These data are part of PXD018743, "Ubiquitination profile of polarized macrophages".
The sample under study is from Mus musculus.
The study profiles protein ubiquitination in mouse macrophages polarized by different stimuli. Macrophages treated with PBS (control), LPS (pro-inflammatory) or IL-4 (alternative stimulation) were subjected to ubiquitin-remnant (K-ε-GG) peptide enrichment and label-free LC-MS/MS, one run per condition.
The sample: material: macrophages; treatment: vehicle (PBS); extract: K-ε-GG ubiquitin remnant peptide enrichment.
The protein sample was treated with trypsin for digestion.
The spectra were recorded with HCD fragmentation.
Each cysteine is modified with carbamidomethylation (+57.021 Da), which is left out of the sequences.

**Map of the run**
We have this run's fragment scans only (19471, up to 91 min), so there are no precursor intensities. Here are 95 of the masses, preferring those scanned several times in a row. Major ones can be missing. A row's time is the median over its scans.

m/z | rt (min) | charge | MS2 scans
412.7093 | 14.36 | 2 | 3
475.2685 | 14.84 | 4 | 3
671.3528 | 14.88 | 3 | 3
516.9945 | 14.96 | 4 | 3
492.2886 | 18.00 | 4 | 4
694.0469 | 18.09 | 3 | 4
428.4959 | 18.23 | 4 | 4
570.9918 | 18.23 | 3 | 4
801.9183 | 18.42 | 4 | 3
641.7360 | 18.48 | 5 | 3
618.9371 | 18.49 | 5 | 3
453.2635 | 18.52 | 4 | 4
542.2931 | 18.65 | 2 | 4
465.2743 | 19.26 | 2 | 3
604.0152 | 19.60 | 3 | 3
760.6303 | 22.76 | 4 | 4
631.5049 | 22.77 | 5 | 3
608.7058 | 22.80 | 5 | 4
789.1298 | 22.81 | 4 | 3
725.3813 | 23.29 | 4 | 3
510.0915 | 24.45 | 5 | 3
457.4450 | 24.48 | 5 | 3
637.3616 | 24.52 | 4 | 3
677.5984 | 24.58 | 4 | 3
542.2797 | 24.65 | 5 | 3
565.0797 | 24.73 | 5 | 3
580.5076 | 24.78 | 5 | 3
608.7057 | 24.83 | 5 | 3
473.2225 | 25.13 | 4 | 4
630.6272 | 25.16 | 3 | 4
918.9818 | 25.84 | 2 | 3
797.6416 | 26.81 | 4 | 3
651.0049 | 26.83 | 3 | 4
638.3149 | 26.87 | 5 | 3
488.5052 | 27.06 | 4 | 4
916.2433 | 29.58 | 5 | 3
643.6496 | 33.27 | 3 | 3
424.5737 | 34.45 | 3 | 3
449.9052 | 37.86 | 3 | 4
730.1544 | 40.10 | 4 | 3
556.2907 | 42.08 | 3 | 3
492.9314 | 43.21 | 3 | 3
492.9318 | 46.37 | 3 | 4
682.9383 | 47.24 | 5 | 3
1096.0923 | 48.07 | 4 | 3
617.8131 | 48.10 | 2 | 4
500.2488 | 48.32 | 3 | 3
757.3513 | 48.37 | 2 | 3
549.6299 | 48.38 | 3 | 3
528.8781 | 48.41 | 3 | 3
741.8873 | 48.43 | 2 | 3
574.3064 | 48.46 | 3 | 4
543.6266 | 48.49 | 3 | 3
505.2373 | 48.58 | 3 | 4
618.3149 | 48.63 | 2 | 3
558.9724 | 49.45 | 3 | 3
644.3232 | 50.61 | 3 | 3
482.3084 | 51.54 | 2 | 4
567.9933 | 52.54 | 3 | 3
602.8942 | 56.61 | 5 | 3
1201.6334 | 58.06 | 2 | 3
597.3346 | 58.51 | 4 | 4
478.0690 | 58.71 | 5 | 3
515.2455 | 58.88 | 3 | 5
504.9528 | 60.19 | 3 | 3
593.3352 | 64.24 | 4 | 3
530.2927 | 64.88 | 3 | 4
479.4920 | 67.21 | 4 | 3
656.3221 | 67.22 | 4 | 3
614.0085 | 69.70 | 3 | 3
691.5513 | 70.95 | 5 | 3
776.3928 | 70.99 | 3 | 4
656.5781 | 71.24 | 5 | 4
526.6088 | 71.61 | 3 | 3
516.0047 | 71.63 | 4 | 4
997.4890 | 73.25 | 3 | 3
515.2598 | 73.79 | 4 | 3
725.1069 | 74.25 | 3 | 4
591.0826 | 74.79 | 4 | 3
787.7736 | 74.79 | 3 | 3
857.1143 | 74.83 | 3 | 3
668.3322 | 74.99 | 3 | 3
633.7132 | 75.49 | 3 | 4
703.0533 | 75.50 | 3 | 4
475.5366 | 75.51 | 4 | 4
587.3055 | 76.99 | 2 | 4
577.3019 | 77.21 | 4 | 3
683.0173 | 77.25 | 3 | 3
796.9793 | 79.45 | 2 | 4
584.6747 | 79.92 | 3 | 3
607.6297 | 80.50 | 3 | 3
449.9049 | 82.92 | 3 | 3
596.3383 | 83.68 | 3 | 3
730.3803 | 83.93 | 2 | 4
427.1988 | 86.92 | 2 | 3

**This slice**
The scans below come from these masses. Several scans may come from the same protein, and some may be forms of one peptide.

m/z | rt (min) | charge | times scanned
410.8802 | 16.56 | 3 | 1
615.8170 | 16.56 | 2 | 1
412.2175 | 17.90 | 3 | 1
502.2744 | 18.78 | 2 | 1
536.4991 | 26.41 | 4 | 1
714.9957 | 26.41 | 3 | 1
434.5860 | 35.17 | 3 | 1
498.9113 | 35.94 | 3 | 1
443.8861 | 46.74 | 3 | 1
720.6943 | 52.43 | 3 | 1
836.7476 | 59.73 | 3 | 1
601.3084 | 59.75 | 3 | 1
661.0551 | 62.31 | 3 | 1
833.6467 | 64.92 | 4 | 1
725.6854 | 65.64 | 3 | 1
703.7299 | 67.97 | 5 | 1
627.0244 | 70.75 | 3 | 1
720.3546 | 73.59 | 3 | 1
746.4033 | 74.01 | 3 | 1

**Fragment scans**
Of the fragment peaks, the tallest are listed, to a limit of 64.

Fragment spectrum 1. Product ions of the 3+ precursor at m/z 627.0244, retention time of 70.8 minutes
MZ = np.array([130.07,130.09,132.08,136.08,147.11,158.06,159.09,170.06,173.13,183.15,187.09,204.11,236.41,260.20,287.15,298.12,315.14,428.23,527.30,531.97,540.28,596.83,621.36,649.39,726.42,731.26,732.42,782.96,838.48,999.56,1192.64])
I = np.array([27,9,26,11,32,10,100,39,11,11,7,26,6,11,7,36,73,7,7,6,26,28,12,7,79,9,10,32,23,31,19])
Leading candidate: WQIPIK[+114.0429]HNVFEILK, very strong
From: Protein mono-ADP-ribosyltransferase PARP9 (Parp9, Q8CAS9)
Ions assigned: 159.09 = W immonium | 726.42 = y11++ | 315.14 = b2 | 298.12 = b2-NH3 | 147.11 = y1 | 782.96 = y12++ | 999.56 = y8 | 838.48 = y13-NH3++ | 621.36 = y9++ | 260.20 = y2 | 130.09 = y1-NH3 | 649.39 = y5 | 428.23 = b3 | 287.15 = a2

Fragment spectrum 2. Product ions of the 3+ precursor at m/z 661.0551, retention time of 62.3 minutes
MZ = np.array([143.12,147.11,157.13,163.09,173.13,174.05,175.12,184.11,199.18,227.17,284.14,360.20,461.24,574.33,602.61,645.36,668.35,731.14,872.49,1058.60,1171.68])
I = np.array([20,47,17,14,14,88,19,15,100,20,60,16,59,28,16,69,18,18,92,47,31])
Leading candidate: IIANVGK[+114.0429]ISVGGIAITGAGR, strong
From: Protein mono-ADP-ribosyltransferase PARP9 (Parp9, Q8CAS9)
Ions assigned: 199.18 = a2 | 872.49 = y10 | 645.36 = y7 | 461.24 = y5 | 1058.60 = y12 | 1171.68 = y13 | 574.33 = y6 | 227.17 = b2 | 175.12 = y1 | 360.20 = y4

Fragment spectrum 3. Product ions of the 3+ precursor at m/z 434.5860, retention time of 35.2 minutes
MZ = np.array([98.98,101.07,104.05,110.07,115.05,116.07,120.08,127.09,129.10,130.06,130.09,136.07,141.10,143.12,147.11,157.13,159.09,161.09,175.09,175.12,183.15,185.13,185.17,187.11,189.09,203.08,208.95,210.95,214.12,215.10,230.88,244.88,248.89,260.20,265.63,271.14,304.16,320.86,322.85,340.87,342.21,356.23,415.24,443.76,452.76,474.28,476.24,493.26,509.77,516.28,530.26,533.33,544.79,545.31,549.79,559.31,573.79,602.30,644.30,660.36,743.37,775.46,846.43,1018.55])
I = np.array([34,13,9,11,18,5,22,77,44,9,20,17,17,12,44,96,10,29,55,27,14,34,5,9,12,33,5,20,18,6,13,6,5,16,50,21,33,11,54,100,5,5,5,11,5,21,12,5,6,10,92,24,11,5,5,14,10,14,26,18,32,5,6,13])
Leading candidate: ALVDQK[+114.0429]SSVIK, very strong
From: MAP kinase-activating death domain protein (Madd, Q80U28)
Ions assigned: 157.13 = a2 | 147.11 = y1 | 129.10 = y1-H2O | 185.13 = b2 | 533.33 = y5 | 130.09 = y1-NH3 | 260.20 = y2 | 559.31 = y9++ | 101.07 = Q immonium | 1018.55 = y8 | 443.76 = y7-NH3++ | 516.28 = internal K[+114.0429]SSV | 509.77 = y8++ | 775.46 = y6

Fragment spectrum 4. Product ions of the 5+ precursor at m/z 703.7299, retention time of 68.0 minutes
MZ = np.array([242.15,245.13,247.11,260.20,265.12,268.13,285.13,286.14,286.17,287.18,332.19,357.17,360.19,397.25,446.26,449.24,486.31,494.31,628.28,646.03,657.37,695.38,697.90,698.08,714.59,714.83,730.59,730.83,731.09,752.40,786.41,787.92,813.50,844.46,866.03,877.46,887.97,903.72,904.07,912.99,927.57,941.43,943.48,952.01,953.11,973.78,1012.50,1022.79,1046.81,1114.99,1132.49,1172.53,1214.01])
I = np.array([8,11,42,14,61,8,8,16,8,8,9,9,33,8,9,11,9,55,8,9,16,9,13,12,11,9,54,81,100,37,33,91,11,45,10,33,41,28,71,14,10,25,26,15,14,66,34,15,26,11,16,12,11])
Leading candidate: YTIAFPLICAHFVHCVHEM[+15.9949]CPEEYPHLK, strong
From: Nck-associated protein 1-like (Nckap1l, Q8K1X4)
Ions assigned: 973.78 = y23+++ | 265.12 = b2 | 494.31 = y4 | 247.11 = b2-H2O | 1012.50 = y8 | 786.41 = y6 | 360.19 = b3-H2O | 903.72 = y21+++ | 941.43 = y22+++ | 657.37 = y5 | 1022.79 = y24+++ | 260.20 = y2 | 1172.53 = y9 | 449.24 = b4 | 866.03 = y20+++ | 332.19 = internal IAF | 397.25 = y3 | 286.17 = internal TIA

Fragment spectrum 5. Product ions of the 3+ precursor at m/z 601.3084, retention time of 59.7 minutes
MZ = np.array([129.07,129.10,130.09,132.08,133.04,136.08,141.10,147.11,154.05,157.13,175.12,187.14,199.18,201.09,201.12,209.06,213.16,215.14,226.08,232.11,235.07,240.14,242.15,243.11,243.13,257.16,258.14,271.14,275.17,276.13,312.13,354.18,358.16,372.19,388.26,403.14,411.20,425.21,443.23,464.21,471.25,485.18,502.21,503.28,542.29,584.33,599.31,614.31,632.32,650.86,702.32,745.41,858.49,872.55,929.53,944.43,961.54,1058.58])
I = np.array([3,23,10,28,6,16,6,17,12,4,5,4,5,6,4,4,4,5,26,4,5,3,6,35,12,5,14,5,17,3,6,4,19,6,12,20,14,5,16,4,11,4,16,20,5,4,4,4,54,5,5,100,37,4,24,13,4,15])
Leading candidate: NQCVK[+114.0429]EAILEDLQK, very strong
From: Long-chain-fatty-acid--CoA ligase 5 (Acsl5, Q8JZR0)
Ions assigned: 745.41 = y6 | 632.32 = y5 | 858.49 = y7 | 243.11 = b2 | 226.08 = b2-NH3 | 929.53 = y8 | 129.10 = y1-H2O | 403.14 = b3 | 503.28 = y4 | 358.16 = internal LED | 147.11 = y1 | 275.17 = y2 | 443.23 = internal K[+114.0429]EA | 502.21 = b4 | 1058.58 = y9 | 258.14 = y2-NH3 | 944.43 = b7 | 388.26 = y3 | 243.13 = internal LE | 471.25 = internal ILED | 130.09 = y1-NH3 | 242.15 = internal LQ | 133.04 = C(cam) immonium | 201.09 = internal EA | 372.19 = internal K[+114.0429]E | 425.21 = internal K[+114.0429]EA-H2O | 257.16 = y2-H2O | 650.86 = y10++ | 215.14 = internal LE-CO | 542.29 = internal VK[+114.0429]EA | 614.31 = y5-H2O | 485.18 = b4-NH3 | 464.21 = b7-NH3++ | 354.18 = internal K[+114.0429]E-H2O

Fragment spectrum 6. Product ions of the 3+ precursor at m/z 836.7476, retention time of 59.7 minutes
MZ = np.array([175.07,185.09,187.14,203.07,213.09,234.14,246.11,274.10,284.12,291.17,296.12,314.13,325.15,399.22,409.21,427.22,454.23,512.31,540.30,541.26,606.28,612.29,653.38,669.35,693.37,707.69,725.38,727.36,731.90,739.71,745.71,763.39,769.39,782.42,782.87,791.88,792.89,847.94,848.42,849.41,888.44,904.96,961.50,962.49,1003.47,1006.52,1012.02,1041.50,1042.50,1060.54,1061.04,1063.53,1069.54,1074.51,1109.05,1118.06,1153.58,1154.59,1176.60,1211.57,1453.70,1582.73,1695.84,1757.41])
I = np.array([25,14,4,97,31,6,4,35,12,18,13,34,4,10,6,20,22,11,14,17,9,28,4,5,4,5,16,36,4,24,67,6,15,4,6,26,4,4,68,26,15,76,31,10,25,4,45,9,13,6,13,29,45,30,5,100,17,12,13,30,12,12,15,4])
Leading candidate: SDAPDTLLLEK[+114.0429]HADYIASYGSK, very strong
From: Geranylgeranyl transferase type-2 subunit beta (Rabggtb, P53612)
Ions assigned: 1118.06 = y19++ | 203.07 = b2 | 904.96 = y15++ | 848.42 = y14++ | 745.71 = y19+++ | 1012.02 = y17++ | 1069.54 = y18++ | 727.36 = y12++ | 274.10 = b3 | 314.13 = internal PDT | 961.50 = y16++ | 213.09 = internal PD | 1074.51 = y10 | 1211.57 = y11 | 612.29 = y6 | 791.88 = y13++ | 1003.47 = y9 | 175.07 = a2 | 454.23 = y4 | 427.22 = internal PDTL | 291.17 = y3 | 541.26 = y5 | 1153.58 = y20++ | 725.38 = y7 | 769.39 = y20+++ | 888.44 = y8 | 1695.84 = y14 | 540.30 = internal PDTLL | 185.09 = internal PD-CO | 296.12 = internal PDT-H2O | 1061.04 = y18-NH3++ | 1582.73 = y13 | 284.12 = internal DAP | 1453.70 = y12 | 606.28 = y11++ | 1060.54 = y18-H2O++ | 782.87 = y13-H2O++ | 234.14 = y2 | 1109.05 = y19-H2O++ | 653.38 = internal PDTLLL | 246.11 = a3

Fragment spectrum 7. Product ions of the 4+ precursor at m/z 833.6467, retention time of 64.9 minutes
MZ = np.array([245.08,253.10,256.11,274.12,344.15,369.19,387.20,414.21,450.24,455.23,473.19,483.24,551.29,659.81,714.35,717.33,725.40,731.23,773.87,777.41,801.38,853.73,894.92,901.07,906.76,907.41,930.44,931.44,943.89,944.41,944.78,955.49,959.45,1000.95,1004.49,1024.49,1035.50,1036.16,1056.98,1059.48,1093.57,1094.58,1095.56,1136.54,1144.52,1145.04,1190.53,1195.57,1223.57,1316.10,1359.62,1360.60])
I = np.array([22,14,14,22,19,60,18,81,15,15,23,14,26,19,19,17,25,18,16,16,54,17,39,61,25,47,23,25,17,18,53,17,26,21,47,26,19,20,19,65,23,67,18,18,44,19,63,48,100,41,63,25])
Leading candidate: NLWSLSGQGTNQQEK[+114.0429]LDKMEESYTFQR, very strong
From: Protein mono-ADP-ribosyltransferase PARP9 (Parp9, Q8CAS9)
Ions assigned: 1223.57 = y19++ | 414.21 = b3 | 1059.48 = y8 | 1359.62 = y22++ | 1190.53 = y9 | 369.19 = internal LWS-H2O | 801.38 = y6 | 1144.52 = y17++ | 1316.10 = y21++ | 894.92 = y13++ | 551.29 = y4 | 959.45 = y14++ | 931.44 = y7 isotope | 906.76 = y22+++ | 930.44 = y7 | 274.12 = internal WS | 659.81 = y10++ | 714.35 = y5 | 1035.50 = y25+++ | 387.20 = internal LWS | 717.33 = y11++ | 773.87 = y12++ | 450.24 = y3 | 483.24 = b4-H2O | 256.11 = internal WS-H2O

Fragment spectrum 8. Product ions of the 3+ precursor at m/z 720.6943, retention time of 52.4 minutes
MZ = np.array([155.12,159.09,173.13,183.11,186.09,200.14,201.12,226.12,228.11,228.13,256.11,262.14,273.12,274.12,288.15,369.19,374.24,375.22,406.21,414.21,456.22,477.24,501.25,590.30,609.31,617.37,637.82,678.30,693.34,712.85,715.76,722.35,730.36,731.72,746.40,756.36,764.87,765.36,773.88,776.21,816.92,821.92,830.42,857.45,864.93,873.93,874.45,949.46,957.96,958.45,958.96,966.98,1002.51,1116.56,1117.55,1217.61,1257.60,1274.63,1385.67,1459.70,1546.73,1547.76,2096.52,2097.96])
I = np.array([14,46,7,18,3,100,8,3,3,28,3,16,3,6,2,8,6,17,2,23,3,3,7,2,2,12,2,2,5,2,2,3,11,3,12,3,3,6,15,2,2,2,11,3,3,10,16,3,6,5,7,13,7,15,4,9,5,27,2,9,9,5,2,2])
Compared with scan 7, this peptide measures about 1171.50 Da lighter. Shared peaks include that scan's b3. Shifted by that mass, divided by the ion's charge: that scan's y19++ to 637.82 (y10++ here), y21++ to 730.36 (y12++ here), y22++ to 773.88 (y13++ here).
Leading candidate: NLWSLSGQGTNQQEK[+114.0429]LDK, very strong
From: Protein mono-ADP-ribosyltransferase PARP9 (Parp9, Q8CAS9)
Ions assigned: 200.14 = a2 | 159.09 = W immonium | 228.13 = b2 | 1274.63 = y10 | 414.21 = b3 | 183.11 = internal SL-H2O | 375.22 = y3 | 874.45 = y6 | 262.14 = y2 | 1116.56 = y8 | 773.88 = y13++ | 966.98 = y16++ | 617.37 = y4 | 746.40 = y5 | 830.42 = y14++ | 730.36 = y12++ | 873.93 = y15++ | 1546.73 = y13 | 1459.70 = y12 | 1217.61 = y9 | 201.12 = internal SL | 1002.51 = y7 | 173.13 = internal SL-CO | 501.25 = b4 | 765.36 = y13-NH3++ | 274.12 = internal WS | 957.96 = y16-H2O++ | 693.34 = y11-NH3++ | 1257.60 = y10-NH3 | 958.45 = y16-NH3++ | 256.11 = internal WS-H2O | 864.93 = y15-H2O++ | 273.12 = internal SGQ | 857.45 = y6-NH3 | 764.87 = y13-H2O++ | 186.09 = internal GQ | 1385.67 = y11-NH3 | 637.82 = y10++ | 288.15 = internal SLS | 609.31 = y9++ | 821.92 = y14-NH3++

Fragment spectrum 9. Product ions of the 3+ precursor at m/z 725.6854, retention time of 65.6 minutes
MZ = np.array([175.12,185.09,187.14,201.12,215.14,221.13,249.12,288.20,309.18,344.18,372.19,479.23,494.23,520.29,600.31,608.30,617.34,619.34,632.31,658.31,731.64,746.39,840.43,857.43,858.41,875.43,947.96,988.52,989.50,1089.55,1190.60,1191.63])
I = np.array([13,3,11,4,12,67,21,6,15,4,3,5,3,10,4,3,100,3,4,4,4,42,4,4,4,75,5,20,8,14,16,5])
Leading candidate: TFEK[+114.0429]M[+15.9949]FATTLEEPTMLR, very strong
From: Nck-associated protein 1-like (Nckap1l, Q8K1X4)
Ions assigned: 617.34 = y5 | 875.43 = y7 | 221.13 = a2 | 746.39 = y6 | 249.12 = b2 | 988.52 = y8 | 1190.60 = y10 | 309.18 = y5++ | 1089.55 = y9 | 175.12 = y1 | 215.14 = internal TL | 187.14 = internal TL-CO | 520.29 = y4 | 288.20 = y2 | 858.41 = y7-NH3 | 857.43 = y7-H2O | 600.31 = y5-NH3 | 344.18 = internal TLE | 372.19 = internal EK[+114.0429]

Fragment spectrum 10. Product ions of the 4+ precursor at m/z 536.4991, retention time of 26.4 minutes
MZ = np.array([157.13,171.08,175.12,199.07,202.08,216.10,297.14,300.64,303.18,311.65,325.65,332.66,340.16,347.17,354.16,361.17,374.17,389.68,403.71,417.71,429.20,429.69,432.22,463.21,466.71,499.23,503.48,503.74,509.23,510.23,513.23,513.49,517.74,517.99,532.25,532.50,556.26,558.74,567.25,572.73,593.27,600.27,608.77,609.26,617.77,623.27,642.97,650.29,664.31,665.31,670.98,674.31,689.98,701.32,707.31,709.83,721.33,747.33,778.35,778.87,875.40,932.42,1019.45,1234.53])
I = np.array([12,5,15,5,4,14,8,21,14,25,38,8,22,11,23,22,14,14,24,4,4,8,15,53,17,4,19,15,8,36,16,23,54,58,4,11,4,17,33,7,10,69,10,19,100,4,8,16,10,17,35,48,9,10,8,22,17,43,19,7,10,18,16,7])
Leading candidate: ESK[+114.0429]EHAITNSGQFHCQR, very strong
From: Nck-associated protein 1-like (Nckap1l, Q8K1X4)
Ions assigned: 617.77 = y10++ | 600.27 = y4 | 463.21 = y3 | 674.31 = y11++ | 747.33 = y5 | 510.23 = y8++ | 567.25 = y9++ | 354.16 = b5-H2O++ | 709.83 = y12++ | 300.64 = y4++ | 609.26 = y10-NH3++ | 932.42 = y7 | 665.31 = y11-H2O++ | 466.71 = y7++ | 558.74 = y9-NH3++ | 1019.45 = y8 | 175.12 = y1 | 216.10 = internal TN | 303.18 = y2 | 389.68 = b6-H2O++ | 374.17 = y5++ | 875.40 = y6 | 608.77 = y10-H2O++ | 701.32 = y12-NH3++ | 429.69 = y6-NH3++ | 707.31 = b5-H2O | 642.97 = y15+++ | 1234.53 = y10 | 199.07 = b2-H2O | 202.08 = internal NS

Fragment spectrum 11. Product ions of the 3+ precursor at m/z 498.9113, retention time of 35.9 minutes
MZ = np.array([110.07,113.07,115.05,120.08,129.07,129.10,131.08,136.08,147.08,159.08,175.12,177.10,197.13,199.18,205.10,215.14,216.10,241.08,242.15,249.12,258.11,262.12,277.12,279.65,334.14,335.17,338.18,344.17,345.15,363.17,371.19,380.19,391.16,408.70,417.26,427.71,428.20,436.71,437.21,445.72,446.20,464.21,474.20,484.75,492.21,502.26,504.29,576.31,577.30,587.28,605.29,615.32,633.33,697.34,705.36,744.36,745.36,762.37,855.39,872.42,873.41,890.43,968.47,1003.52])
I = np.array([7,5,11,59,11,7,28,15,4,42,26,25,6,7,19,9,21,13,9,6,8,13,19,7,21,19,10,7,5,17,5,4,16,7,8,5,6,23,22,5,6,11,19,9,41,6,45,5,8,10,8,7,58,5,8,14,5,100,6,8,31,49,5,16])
Leading candidate: TGGFEIQEESK[+114.0429]R, very strong
From: Protein mono-ADP-ribosyltransferase PARP9 (Parp9, Q8CAS9)
Ions assigned: 762.37 = y5 | 120.08 = F immonium | 633.33 = y4 | 890.43 = y6 | 504.29 = y3 | 159.08 = b2 | 492.21 = b5 | 873.41 = y6-NH3 | 131.08 = a2 | 175.12 = y1 | 177.10 = internal GF-CO | 436.71 = y6-H2O++ | 437.21 = y6-NH3++ | 216.10 = b3 | 334.14 = internal GFE | 205.10 = internal GF | 277.12 = internal FE | 335.17 = a4 | 474.20 = b5-H2O | 363.17 = b4 | 1003.52 = y7 | 391.16 = internal GGFE | 744.36 = y5-H2O | 262.12 = internal GGF | 115.05 = internal GG | 464.21 = a5 | 587.28 = b6-H2O | 242.15 = internal IQ | 605.29 = b6 | 872.42 = y6-H2O | 258.11 = internal QE | 417.26 = y2 | 577.30 = a6 | 615.32 = y4-H2O | 249.12 = internal FE-CO | 502.26 = y7++ | 371.19 = internal EIQ | 445.72 = y6++ | 697.34 = y11++

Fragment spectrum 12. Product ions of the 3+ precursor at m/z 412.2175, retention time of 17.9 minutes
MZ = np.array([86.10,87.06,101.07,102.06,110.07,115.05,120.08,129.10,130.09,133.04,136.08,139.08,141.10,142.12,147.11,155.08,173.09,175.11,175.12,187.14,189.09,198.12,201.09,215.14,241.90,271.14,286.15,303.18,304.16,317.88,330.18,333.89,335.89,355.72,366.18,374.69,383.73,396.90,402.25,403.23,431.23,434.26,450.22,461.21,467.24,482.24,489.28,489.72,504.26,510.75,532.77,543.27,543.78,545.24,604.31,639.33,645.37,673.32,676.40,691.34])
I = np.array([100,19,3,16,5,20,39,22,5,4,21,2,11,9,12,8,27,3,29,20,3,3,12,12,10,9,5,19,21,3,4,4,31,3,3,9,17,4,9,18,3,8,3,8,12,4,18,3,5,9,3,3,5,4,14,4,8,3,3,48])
Leading candidate: ITSK[+114.0429]SDSVQR, very strong
From: Endoplasmic reticulum aminopeptidase 1 (Erap1, Q9EQH2)
Ions assigned: 86.10 = L/I immonium | 691.34 = y6 | 175.12 = y1 | 187.14 = a2 | 303.18 = y2 | 489.28 = y4 | 604.31 = y5 | 215.14 = b2 | 467.24 = y7++ | 402.25 = y3 | 510.75 = y8++ | 286.15 = y2-NH3 | 101.07 = Q immonium

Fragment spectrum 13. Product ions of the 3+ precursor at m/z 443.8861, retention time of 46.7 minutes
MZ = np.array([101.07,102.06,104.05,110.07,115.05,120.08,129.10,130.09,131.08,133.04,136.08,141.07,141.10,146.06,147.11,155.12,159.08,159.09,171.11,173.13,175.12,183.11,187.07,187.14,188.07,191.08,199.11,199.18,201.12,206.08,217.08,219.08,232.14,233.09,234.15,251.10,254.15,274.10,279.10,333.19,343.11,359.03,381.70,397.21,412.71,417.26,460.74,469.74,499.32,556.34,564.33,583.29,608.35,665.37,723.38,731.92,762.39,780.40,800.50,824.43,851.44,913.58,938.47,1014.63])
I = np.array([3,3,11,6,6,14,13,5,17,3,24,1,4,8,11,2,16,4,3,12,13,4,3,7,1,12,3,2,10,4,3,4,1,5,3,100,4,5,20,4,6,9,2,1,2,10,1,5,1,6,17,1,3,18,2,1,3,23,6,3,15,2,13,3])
Leading candidate: DYLSADTFK[+114.0429]R, very strong
From: Endoplasmic reticulum aminopeptidase 1 (Erap1, Q9EQH2)
Ions assigned: 251.10 = a2 | 136.08 = Y immonium | 780.40 = y5 | 279.10 = b2 | 665.37 = y4 | 131.08 = internal SA-CO | 564.33 = y3 | 159.08 = internal SA | 851.44 = y6 | 120.08 = F immonium | 175.12 = y1 | 938.47 = y7 | 173.13 = internal LS-CO | 201.12 = internal LS | 417.26 = y2 | 274.10 = internal SAD | 469.74 = y7++ | 183.11 = internal LS-H2O | 333.19 = y4++ | 217.08 = internal DT | 762.39 = y5-H2O | 187.07 = internal AD | 381.70 = y5-H2O++ | 460.74 = y7-H2O++ | 141.07 = internal SA-H2O

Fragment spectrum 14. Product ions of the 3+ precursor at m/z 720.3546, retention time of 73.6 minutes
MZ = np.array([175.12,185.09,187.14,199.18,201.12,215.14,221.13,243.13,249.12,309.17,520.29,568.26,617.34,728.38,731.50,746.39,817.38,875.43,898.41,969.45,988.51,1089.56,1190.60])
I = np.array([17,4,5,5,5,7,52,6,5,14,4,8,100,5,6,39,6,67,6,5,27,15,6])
Relative to scan 9, the neutral mass is about 15.99 Da lighter. Recurring here: scan 9's y4, y5, y5++, y6, y7, y8, y9 and y10.
Leading candidate: TFEK[+114.0429]MFATTLEEPTMLR, very strong
From: Nck-associated protein 1-like (Nckap1l, Q8K1X4)
Ions assigned: 617.34 = y5 | 875.43 = y7 | 221.13 = a2 | 746.39 = y6 | 988.51 = y8 | 175.12 = y1 | 1089.56 = y9 | 309.17 = y5++ | 215.14 = internal TL | 243.13 = internal LE | 898.41 = b6 | 1190.60 = y10 | 969.45 = b7 | 249.12 = b2 | 728.38 = y6-H2O | 187.14 = internal TL-CO | 520.29 = y4

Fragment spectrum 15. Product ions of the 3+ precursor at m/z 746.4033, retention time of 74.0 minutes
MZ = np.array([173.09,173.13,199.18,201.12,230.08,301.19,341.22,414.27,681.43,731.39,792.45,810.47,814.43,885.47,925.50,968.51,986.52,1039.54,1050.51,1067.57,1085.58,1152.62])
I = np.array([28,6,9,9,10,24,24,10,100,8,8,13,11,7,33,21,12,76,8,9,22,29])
Leading candidate: TAVK[+114.0429]ELETVLNDEPGLLGPK, very strong
From: Nck-associated protein 1-like (Nckap1l, Q8K1X4)
Ions assigned: 681.43 = y7 | 1039.54 = y10 | 925.50 = y9 | 1152.62 = y11 | 173.09 = b2 | 341.22 = y7++ | 301.19 = y3 | 1085.58 = b9 | 968.51 = b8-H2O | 810.47 = y8 | 986.52 = b8 | 414.27 = y4 | 230.08 = internal ND | 201.12 = internal TV | 1067.57 = b9-H2O | 885.47 = b7 | 173.13 = internal TV-CO

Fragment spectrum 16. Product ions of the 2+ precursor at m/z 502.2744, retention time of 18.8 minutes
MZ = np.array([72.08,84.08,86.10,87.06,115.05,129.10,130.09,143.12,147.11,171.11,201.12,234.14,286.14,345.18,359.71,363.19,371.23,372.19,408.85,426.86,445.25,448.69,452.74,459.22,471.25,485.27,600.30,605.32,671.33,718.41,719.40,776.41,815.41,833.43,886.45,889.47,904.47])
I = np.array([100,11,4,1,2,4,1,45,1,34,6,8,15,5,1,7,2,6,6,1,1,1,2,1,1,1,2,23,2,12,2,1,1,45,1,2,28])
Leading candidate: VADIK[+114.0429]ESK, very strong
From: Nck-associated protein 1-like (Nckap1l, Q8K1X4)
Ions assigned: 72.08 = V immonium | 833.43 = y6 | 143.12 = a2 | 171.11 = b2 | 904.47 = y7 | 605.32 = y4 | 286.14 = b3 | 718.41 = y5 | 84.08 = K-NH3 immonium | 234.14 = y2 | 363.19 = y3 | 372.19 = internal K[+114.0429]E | 345.18 = y3-H2O | 129.10 = y1-H2O | 86.10 = L/I immonium | 600.30 = internal DIK[+114.0429]E | 452.74 = y7++ | 471.25 = internal DIK[+114.0429] | 130.09 = y1-NH3 | 147.11 = y1 | 815.41 = y6-H2O | 886.45 = y7-H2O | 359.71 = y5++ | 459.22 = internal K[+114.0429]ES | 485.27 = internal IK[+114.0429]E

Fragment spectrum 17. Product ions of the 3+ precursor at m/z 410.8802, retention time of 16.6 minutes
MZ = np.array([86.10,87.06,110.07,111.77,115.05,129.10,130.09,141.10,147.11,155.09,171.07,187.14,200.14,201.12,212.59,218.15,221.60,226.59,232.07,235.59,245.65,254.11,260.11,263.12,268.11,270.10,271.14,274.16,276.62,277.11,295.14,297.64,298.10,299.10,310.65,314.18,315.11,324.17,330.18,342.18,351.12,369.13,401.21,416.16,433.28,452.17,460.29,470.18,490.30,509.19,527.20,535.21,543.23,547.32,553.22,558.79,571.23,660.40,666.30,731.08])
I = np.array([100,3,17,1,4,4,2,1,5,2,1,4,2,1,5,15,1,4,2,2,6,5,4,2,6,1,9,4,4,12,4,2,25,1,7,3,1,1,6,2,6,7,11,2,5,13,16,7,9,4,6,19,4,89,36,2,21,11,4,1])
Leading candidate: HCATTISK[+114.0429]AK, very strong
From: Nck-associated protein 1-like (Nckap1l, Q8K1X4)
Ions assigned: 86.10 = L/I immonium | 547.32 = y4 | 553.22 = b5-H2O | 298.10 = b2 | 571.23 = b5 | 110.07 = H immonium | 460.29 = y3 | 218.15 = y2 | 452.17 = b4-H2O | 277.11 = b5-H2O++ | 660.40 = y5 | 401.21 = internal SK[+114.0429]A | 470.18 = b4 | 369.13 = b3 | 330.18 = internal SK[+114.0429] | 351.12 = b3-H2O | 147.11 = y1 | 129.10 = y1-H2O | 226.59 = b4-H2O++ | 274.16 = y4++ | 543.23 = a5 | 666.30 = b6-H2O | 314.18 = internal K[+114.0429]A | 130.09 = y1-NH3 | 232.07 = internal CA | 235.59 = b4++ | 200.14 = y2-H2O | 201.12 = y2-NH3 | 270.10 = a2

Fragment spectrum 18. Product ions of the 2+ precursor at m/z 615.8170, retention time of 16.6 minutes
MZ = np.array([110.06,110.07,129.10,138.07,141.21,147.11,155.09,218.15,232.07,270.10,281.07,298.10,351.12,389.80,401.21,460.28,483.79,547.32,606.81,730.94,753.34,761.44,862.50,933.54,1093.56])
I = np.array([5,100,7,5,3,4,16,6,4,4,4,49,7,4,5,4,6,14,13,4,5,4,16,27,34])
Same neutral mass as scan 17, in a different charge state and at about the same time. The peaks in common include scan 17's b2, y1, y2, y3 and y4.
Leading candidate: HCATTISK[+114.0429]AK, very strong
From: Nck-associated protein 1-like (Nckap1l, Q8K1X4)
Ions assigned: 110.07 = H immonium | 298.10 = b2 | 1093.56 = y9 | 933.54 = y8 | 862.50 = y7 | 547.32 = y4 | 606.81 = p-H2O++ | 351.12 = b3-H2O | 129.10 = y1-H2O | 218.15 = y2 | 753.34 = b7-H2O | 401.21 = internal SK[+114.0429]A | 761.44 = y6 | 147.11 = y1 | 270.10 = a2 | 460.28 = y3 | 232.07 = internal CA

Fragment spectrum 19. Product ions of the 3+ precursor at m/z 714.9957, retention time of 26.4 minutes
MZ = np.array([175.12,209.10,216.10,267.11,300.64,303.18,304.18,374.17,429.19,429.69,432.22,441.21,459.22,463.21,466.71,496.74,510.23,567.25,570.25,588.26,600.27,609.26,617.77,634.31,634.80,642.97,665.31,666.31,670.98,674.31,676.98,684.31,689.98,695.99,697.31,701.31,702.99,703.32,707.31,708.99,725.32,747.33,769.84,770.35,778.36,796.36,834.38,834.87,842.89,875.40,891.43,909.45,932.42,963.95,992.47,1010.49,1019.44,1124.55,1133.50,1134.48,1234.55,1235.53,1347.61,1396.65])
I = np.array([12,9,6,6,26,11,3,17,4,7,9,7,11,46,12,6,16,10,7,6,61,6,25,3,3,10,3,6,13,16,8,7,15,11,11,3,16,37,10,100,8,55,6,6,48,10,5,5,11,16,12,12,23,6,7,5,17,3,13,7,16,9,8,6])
Same neutral mass as scan 10, in a different charge state and at about the same time. Recurring here: that scan's y7++, y8, y8++, y9++, y10, y10++, y11++ and y15+++.
Leading candidate: ESK[+114.0429]EHAITNSGQFHCQR, very strong
From: Nck-associated protein 1-like (Nckap1l, Q8K1X4)
Ions assigned: 708.99 = p-H2O+++ | 600.27 = y4 | 747.33 = y5 | 778.36 = y13++ | 463.21 = y3 | 300.64 = y4++ | 617.77 = y10++ | 932.42 = y7 | 374.17 = y5++ | 1019.44 = y8 | 1234.55 = y10 | 674.31 = y11++ | 510.23 = y8++ | 875.40 = y6 | 1133.50 = y9 | 175.12 = y1 | 891.43 = b7-H2O | 466.71 = y7++ | 909.45 = b7 | 303.18 = y2 | 459.22 = b3 | 842.89 = y14++ | 642.97 = y15+++ | 567.25 = y9++ | 796.36 = b6 | 707.31 = b5-H2O | 209.10 = internal HA | 1347.61 = y11 | 725.32 = b5 | 441.21 = b3-H2O | 429.69 = y6-NH3++ | 570.25 = b4-H2O | 992.47 = b8-H2O | 770.35 = y13-NH3++ isotope | 216.10 = internal TN | 1396.65 = b12 | 588.26 = b4 | 267.11 = internal EH | 963.95 = y15++ | 496.74 = b8-H2O++ | 609.26 = y10-NH3++ | 769.84 = y13-NH3++ | 834.38 = y14-NH3++ | 1010.49 = b8 | 701.31 = y12-NH3++ | 634.80 = b11++ | 1124.55 = b9 | 665.31 = y11-H2O++

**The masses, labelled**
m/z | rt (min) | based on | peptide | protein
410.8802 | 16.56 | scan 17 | HCATTISK[+114.0429]AK | Nckap1l
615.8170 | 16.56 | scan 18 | HCATTISK[+114.0429]AK | Nckap1l
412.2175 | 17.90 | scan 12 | ITSK[+114.0429]SDSVQR | Erap1
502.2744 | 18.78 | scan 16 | VADIK[+114.0429]ESK | Nckap1l
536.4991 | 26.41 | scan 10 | ESK[+114.0429]EHAITNSGQFHCQR | Nckap1l
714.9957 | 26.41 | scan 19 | ESK[+114.0429]EHAITNSGQFHCQR | Nckap1l
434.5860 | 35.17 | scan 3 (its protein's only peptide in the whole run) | ALVDQK[+114.0429]SSVIK | Madd (rests on one peptide)
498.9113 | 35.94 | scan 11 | TGGFEIQEESK[+114.0429]R | Parp9
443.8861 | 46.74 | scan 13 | DYLSADTFK[+114.0429]R | Erap1
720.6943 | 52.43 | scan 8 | NLWSLSGQGTNQQEK[+114.0429]LDK | Parp9
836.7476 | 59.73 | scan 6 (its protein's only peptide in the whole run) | SDAPDTLLLEK[+114.0429]HADYIASYGSK | Rabggtb (rests on one peptide)
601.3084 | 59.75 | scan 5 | NQCVK[+114.0429]EAILEDLQK | Acsl5
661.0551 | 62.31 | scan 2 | IIANVGK[+114.0429]ISVGGIAITGAGR | Parp9
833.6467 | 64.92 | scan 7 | NLWSLSGQGTNQQEK[+114.0429]LDKMEESYTFQR | Parp9
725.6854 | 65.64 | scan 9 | TFEK[+114.0429]M[+15.9949]FATTLEEPTMLR | Nckap1l
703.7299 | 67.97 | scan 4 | YTIAFPLICAHFVHCVHEM[+15.9949]CPEEYPHLK | Nckap1l
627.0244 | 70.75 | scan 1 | WQIPIK[+114.0429]HNVFEILK | Parp9
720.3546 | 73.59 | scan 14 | TFEK[+114.0429]MFATTLEEPTMLR | Nckap1l
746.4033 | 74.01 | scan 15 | TAVK[+114.0429]ELETVLNDEPGLLGPK | Nckap1l

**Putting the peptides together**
- Scans 1, 2, 7, 8 and 11: 5 peptides of Protein mono-ADP-ribosyltransferase PARP9 (Parp9, Q8CAS9). These scans cover residues 63-76, 158-189 and 626-652 of its 866 residues.
- Scans 4, 9, 10, 14, 15, 16, 17, 18 and 19: 6 peptides of Nck-associated protein 1-like (Nckap1l, Q8K1X4). These scans cover residues 319-340, 346-365, 547-591 and 631-640 of its 1134 residues.
- Scans 12 and 13: 2 peptides of Endoplasmic reticulum aminopeptidase 1 (Erap1, Q9EQH2). These scans cover residues 439-448 and 559-568 of its 930 residues.